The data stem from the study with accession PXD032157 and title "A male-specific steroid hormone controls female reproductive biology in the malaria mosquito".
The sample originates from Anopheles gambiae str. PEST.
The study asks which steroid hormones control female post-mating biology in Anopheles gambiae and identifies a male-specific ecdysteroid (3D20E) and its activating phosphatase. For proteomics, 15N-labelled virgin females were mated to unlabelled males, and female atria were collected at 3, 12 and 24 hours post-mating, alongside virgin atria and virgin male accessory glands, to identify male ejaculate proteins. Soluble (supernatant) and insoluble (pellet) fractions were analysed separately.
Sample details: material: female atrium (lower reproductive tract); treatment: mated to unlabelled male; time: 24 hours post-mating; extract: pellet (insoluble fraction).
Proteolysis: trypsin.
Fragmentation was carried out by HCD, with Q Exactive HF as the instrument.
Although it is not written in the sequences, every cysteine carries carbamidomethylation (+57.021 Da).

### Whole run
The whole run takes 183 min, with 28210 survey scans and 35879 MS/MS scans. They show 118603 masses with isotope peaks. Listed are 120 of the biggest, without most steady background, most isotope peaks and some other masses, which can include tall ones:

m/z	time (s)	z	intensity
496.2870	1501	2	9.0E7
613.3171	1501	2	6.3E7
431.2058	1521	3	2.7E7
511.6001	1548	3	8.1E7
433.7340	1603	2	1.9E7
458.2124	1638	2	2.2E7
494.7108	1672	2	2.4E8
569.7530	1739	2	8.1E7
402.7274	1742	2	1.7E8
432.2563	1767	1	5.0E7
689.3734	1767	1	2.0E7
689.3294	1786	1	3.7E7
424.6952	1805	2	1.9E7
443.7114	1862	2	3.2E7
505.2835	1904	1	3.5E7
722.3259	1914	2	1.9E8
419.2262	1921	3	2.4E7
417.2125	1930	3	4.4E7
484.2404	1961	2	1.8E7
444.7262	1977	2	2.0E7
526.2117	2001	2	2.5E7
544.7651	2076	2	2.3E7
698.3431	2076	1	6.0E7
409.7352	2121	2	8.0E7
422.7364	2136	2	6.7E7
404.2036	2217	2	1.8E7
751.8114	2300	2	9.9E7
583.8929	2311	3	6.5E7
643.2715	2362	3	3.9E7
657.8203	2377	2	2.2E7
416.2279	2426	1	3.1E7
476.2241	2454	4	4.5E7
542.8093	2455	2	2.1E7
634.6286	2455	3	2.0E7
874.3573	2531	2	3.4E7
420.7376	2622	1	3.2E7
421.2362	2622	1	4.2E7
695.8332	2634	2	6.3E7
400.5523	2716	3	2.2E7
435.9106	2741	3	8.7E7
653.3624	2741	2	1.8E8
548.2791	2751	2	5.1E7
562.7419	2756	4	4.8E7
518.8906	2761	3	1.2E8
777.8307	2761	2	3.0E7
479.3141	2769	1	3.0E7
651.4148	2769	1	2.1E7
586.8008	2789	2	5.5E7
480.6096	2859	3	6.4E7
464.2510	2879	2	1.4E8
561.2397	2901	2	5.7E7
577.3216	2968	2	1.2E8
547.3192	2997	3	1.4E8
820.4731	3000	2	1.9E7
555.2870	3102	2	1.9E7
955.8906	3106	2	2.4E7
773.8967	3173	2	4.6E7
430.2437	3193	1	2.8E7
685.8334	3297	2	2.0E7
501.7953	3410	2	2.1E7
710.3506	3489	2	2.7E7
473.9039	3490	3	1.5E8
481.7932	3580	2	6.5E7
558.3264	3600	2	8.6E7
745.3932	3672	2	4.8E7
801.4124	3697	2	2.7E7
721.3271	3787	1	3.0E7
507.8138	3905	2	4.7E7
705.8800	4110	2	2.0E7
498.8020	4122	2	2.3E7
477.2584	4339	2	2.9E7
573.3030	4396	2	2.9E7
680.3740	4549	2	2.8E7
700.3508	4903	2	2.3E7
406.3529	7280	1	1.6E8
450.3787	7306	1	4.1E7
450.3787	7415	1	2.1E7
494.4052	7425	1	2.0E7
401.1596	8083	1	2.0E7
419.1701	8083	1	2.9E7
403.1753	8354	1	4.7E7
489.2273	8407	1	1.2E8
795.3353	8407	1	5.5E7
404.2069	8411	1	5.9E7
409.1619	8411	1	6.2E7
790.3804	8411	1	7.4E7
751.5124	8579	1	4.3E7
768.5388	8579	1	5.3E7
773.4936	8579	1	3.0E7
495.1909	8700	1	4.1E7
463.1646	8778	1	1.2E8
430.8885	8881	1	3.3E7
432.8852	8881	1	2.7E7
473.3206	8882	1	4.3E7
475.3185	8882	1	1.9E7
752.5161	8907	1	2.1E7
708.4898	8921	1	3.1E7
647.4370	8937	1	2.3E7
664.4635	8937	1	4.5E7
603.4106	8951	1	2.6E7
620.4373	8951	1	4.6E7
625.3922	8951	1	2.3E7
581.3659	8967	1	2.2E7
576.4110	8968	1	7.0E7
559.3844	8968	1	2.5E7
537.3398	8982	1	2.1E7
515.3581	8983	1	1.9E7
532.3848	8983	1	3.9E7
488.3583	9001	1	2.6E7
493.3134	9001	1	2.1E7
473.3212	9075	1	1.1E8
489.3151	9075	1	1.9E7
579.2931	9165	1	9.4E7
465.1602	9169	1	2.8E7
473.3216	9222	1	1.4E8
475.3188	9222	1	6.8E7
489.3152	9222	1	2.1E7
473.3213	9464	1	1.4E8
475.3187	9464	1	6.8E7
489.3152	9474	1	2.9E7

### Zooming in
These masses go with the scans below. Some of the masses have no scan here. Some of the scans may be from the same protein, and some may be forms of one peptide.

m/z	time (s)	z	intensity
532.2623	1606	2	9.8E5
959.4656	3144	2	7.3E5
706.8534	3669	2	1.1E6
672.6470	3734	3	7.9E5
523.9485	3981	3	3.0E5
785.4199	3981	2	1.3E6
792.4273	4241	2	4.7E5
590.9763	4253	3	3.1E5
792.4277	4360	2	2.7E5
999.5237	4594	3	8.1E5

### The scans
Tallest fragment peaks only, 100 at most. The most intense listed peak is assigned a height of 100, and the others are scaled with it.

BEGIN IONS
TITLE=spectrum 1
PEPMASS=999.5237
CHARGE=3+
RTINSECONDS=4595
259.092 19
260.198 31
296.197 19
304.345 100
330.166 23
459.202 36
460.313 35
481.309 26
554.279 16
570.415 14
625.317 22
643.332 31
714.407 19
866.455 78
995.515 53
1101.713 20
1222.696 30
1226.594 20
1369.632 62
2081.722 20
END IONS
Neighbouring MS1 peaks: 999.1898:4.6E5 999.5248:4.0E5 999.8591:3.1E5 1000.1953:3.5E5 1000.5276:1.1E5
Best match: SIEEIAVGKPVVISGFGSTEEGGYETVLK with an M+1 precursor, good
Protein: trypsin (A0A1S4HDP3)
Annotation: 259.092 = internal-EE | 260.198 = y2 | 296.197 = internal-PVV | 330.166 = b3 | 459.202 = b4 | 460.313 = y4 | 554.279 = b5-H2O | 625.317 = b6-H2O | 643.332 = b6 | 866.455 = y8 | 995.515 = y9 | 1222.696 = b12 | 1369.632 = y13

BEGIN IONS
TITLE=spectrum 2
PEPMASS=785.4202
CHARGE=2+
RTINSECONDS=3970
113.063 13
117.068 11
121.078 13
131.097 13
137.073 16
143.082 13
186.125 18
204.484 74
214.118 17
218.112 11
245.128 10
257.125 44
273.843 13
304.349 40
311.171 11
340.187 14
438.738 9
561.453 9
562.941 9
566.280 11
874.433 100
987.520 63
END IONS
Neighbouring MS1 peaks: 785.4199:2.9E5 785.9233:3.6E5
Best match: AANVNILPLEECVK, good
Protein: trypsin (A0A1S4HDP3)
Annotation: 143.082 = b2 | 186.125 = internal-NV-CO | 214.118 = internal-NV | 257.125 = b3 | 340.187 = internal-PLE | 874.433 = y7 | 987.520 = y8

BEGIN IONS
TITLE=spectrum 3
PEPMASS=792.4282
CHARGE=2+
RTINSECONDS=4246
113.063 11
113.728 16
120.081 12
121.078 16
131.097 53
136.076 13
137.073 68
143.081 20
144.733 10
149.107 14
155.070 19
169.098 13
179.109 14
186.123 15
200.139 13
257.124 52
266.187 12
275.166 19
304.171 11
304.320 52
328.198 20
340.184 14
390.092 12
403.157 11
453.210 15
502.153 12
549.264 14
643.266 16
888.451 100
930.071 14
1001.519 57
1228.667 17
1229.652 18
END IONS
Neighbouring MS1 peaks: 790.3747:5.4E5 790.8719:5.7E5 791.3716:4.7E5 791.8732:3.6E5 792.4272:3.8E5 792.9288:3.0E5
Best match: AANVNILPLEE[Methyl]CVK, speculative
Protein: trypsin (A0A1S4HDP3), if the peptide is right
Annotation: 143.081 = b2 | 257.124 = b3 | 340.184 = internal-PLE | 453.210 = b5-NH3 | 549.264 = y4 | 888.451 = y7 | 1001.519 = y8 | 1228.667 = y10

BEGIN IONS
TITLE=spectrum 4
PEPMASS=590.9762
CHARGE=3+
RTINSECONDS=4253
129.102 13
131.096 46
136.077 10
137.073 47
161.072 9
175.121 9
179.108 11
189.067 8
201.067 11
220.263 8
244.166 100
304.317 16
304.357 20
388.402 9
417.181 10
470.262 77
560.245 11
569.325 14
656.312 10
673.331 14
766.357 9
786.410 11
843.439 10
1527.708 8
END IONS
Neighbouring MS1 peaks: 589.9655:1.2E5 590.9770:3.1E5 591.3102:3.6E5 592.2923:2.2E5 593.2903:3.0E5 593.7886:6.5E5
Best match: KAMNDLLGMDLVPEPK, good
Protein: Cytochrome c oxidase subunit 5A, mitochondrial (AgaP_AGAP011159, Q7PSR9)
Annotation: 129.102 = y1-H2O | 161.072 = internal-GM-CO | 189.067 = internal-GM | 244.166 = y2 | 417.181 = internal-LGMD | 470.262 = y4 | 560.245 = b5 | 569.325 = y5 | 656.312 = b6-NH3 | 673.331 = b6 | 786.410 = b7 | 843.439 = b8

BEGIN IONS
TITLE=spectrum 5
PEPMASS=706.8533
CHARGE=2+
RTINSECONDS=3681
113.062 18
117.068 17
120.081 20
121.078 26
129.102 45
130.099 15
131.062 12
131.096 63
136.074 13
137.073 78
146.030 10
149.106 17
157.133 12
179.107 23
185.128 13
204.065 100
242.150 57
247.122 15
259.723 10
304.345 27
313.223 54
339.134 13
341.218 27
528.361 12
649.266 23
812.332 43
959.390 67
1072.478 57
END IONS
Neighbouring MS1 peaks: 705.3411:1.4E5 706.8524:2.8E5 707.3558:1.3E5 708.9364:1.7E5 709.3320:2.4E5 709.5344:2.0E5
Best match: LAGVIFYGEGCAR, firm
Protein: trypsin (A0A1S4HDP3)
Annotation: 120.081 = imm(F) | 136.074 = imm(Y) | 157.133 = a2 | 185.128 = b2 | 242.150 = b3 | 313.223 = a4 | 341.218 = b4 | 649.266 = y6 | 812.332 = y7 | 959.390 = y8 | 1072.478 = y9

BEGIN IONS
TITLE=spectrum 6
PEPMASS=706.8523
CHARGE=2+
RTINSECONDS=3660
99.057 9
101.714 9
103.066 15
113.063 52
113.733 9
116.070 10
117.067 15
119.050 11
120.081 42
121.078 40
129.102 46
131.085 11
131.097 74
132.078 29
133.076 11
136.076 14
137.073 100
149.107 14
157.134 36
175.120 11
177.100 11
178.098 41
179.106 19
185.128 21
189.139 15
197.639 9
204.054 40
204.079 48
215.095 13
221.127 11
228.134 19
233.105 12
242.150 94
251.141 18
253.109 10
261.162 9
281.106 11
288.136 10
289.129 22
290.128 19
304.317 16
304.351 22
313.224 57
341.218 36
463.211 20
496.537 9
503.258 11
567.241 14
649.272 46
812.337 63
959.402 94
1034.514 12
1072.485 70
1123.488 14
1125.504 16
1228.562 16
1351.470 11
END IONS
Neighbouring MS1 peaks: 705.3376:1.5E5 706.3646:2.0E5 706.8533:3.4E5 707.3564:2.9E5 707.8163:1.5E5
The same precursor as scan 5 and at about the same time. Recurring here: scan 5's b2, b3, b4, y6, y7, y8 and y9.
Best match: LAGVIFYGEGCAR, firm
Protein: trypsin (A0A1S4HDP3)
Annotation: 120.081 = imm(F) | 136.076 = imm(Y) | 157.134 = a2 | 175.120 = y1 | 185.128 = b2 | 228.134 = internal-AGV | 242.150 = b3 | 313.224 = a4 | 341.218 = b4 | 463.211 = y4 | 649.272 = y6 | 812.337 = y7 | 959.402 = y8 | 1072.485 = y9

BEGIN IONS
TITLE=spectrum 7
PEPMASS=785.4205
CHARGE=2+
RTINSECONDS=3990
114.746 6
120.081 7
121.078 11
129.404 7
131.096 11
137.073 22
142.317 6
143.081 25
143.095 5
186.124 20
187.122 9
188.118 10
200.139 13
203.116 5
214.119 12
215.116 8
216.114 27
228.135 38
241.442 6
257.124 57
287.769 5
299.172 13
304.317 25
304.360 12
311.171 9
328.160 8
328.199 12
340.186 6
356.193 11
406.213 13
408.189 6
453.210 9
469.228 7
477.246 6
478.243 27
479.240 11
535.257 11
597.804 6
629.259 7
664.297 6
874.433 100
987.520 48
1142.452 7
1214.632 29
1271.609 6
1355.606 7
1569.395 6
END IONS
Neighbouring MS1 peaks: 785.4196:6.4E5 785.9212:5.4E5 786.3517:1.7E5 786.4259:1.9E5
Same precursor as scan 2 and at about the same time. The peaks in common include that scan's b2, b3, y7 and y8.
Best match: AANVNILPLEECVK, firm
Protein: trypsin (A0A1S4HDP3)
Annotation: 143.081 = b2 | 186.124 = internal-NV-CO | 200.139 = internal-NI-CO | 214.119 = internal-NV | 228.135 = internal-NI | 257.124 = b3 | 328.160 = internal-NVN | 328.199 = a4 | 340.186 = internal-PLE | 356.193 = b4 | 406.213 = y3 | 453.210 = b5-NH3 | 469.228 = internal-PLEE | 535.257 = y4 | 629.259 = internal-PLEEC | 664.297 = y5 | 874.433 = y7 | 987.520 = y8

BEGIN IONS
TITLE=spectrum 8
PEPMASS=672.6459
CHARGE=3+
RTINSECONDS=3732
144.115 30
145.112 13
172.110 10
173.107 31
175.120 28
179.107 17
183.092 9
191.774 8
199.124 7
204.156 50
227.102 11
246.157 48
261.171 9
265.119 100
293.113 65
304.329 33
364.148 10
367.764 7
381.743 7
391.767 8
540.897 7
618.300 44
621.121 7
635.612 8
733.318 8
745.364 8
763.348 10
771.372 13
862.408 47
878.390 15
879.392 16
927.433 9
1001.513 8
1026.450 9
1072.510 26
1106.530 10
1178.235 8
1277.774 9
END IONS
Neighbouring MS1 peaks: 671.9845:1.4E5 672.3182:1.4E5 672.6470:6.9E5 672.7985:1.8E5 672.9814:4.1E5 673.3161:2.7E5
Best match: YEAYFNRPEIDGWEAR, firm
Protein: Cytochrome c oxidase subunit 5A, mitochondrial (AgaP_AGAP011159, Q7PSR9)
Annotation: 175.120 = y1 | 227.102 = internal-PE | 246.157 = y2 | 265.119 = a2 | 293.113 = b2 | 364.148 = b3 | 618.300 = y5 | 733.318 = y6 | 745.364 = y12(2+) | 862.408 = y14(2+) | 1072.510 = y9

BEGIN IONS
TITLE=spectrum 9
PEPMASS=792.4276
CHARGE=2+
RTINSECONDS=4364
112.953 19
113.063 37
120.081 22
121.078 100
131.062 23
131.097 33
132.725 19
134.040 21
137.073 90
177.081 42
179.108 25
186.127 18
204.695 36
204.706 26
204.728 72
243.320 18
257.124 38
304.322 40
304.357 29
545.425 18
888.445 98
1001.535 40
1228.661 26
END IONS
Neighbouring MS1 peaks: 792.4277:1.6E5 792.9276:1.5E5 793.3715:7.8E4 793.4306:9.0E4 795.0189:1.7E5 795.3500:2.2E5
Best match: AANVNILPLE[Methyl]ECVK, speculative / AANVNILPLEE[Methyl]CVK, speculative
Protein: trypsin (A0A1S4HDP3), if the peptide is right
Annotation (top candidate): 257.124 = b3 | 888.445 = y7 | 1001.535 = y8 | 1228.661 = y10

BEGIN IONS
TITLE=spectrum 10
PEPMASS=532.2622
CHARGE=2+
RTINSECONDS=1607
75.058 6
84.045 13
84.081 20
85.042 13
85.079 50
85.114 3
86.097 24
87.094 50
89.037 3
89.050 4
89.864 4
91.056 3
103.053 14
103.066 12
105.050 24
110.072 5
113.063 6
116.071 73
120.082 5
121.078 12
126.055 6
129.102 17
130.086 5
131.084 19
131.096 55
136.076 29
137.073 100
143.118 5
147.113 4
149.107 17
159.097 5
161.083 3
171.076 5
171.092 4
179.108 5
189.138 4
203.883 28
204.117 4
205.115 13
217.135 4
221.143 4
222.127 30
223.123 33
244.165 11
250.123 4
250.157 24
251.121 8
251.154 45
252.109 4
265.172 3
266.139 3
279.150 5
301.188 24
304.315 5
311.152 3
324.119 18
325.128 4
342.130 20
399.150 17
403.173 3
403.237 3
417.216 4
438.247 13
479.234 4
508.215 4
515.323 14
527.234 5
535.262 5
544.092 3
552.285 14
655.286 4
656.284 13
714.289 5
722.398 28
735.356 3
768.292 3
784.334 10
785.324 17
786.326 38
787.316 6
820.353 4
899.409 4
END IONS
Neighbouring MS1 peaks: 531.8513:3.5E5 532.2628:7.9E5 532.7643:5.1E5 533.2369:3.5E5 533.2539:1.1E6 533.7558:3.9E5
Best match: unidentified

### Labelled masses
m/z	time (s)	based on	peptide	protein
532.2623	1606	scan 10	unassigned	-
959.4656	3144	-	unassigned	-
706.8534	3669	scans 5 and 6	LAGVIFYGEGCAR	trypsin (A0A1S4HDP3)
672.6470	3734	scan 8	YEAYFNRPEIDGWEAR	Cytochrome c oxidase subunit 5A, mitochondrial (Q7PSR9)
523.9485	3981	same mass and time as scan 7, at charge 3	AANVNILPLEECVK	trypsin (A0A1S4HDP3)
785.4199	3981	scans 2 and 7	AANVNILPLEECVK	trypsin (A0A1S4HDP3)
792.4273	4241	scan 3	AANVNILPLEE[Methyl]CVK (only a guess)	trypsin (A0A1S4HDP3), if the peptide is right
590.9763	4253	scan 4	KAMNDLLGMDLVPEPK	Cytochrome c oxidase subunit 5A, mitochondrial (Q7PSR9)
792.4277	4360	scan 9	AANVNILPLE[Methyl]ECVK (only a guess)	trypsin (A0A1S4HDP3), if the peptide is right
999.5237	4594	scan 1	SIEEIAVGKPVVISGFGSTEEGGYETVLK with an M+1 precursor	trypsin (A0A1S4HDP3)

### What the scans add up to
- Scans 1, 2, 5, 6 and 7: 3 peptides of trypsin (A0A1S4HDP3). These scans cover residues 143-185 and 222-234 of its 271 residues. Scans 3 and 9 may belong here too.
- Scans 4 and 8: 2 peptides of Cytochrome c oxidase subunit 5A, mitochondrial (AgaP_AGAP011159, Q7PSR9). These scans cover residues 47-78 of its 153 residues.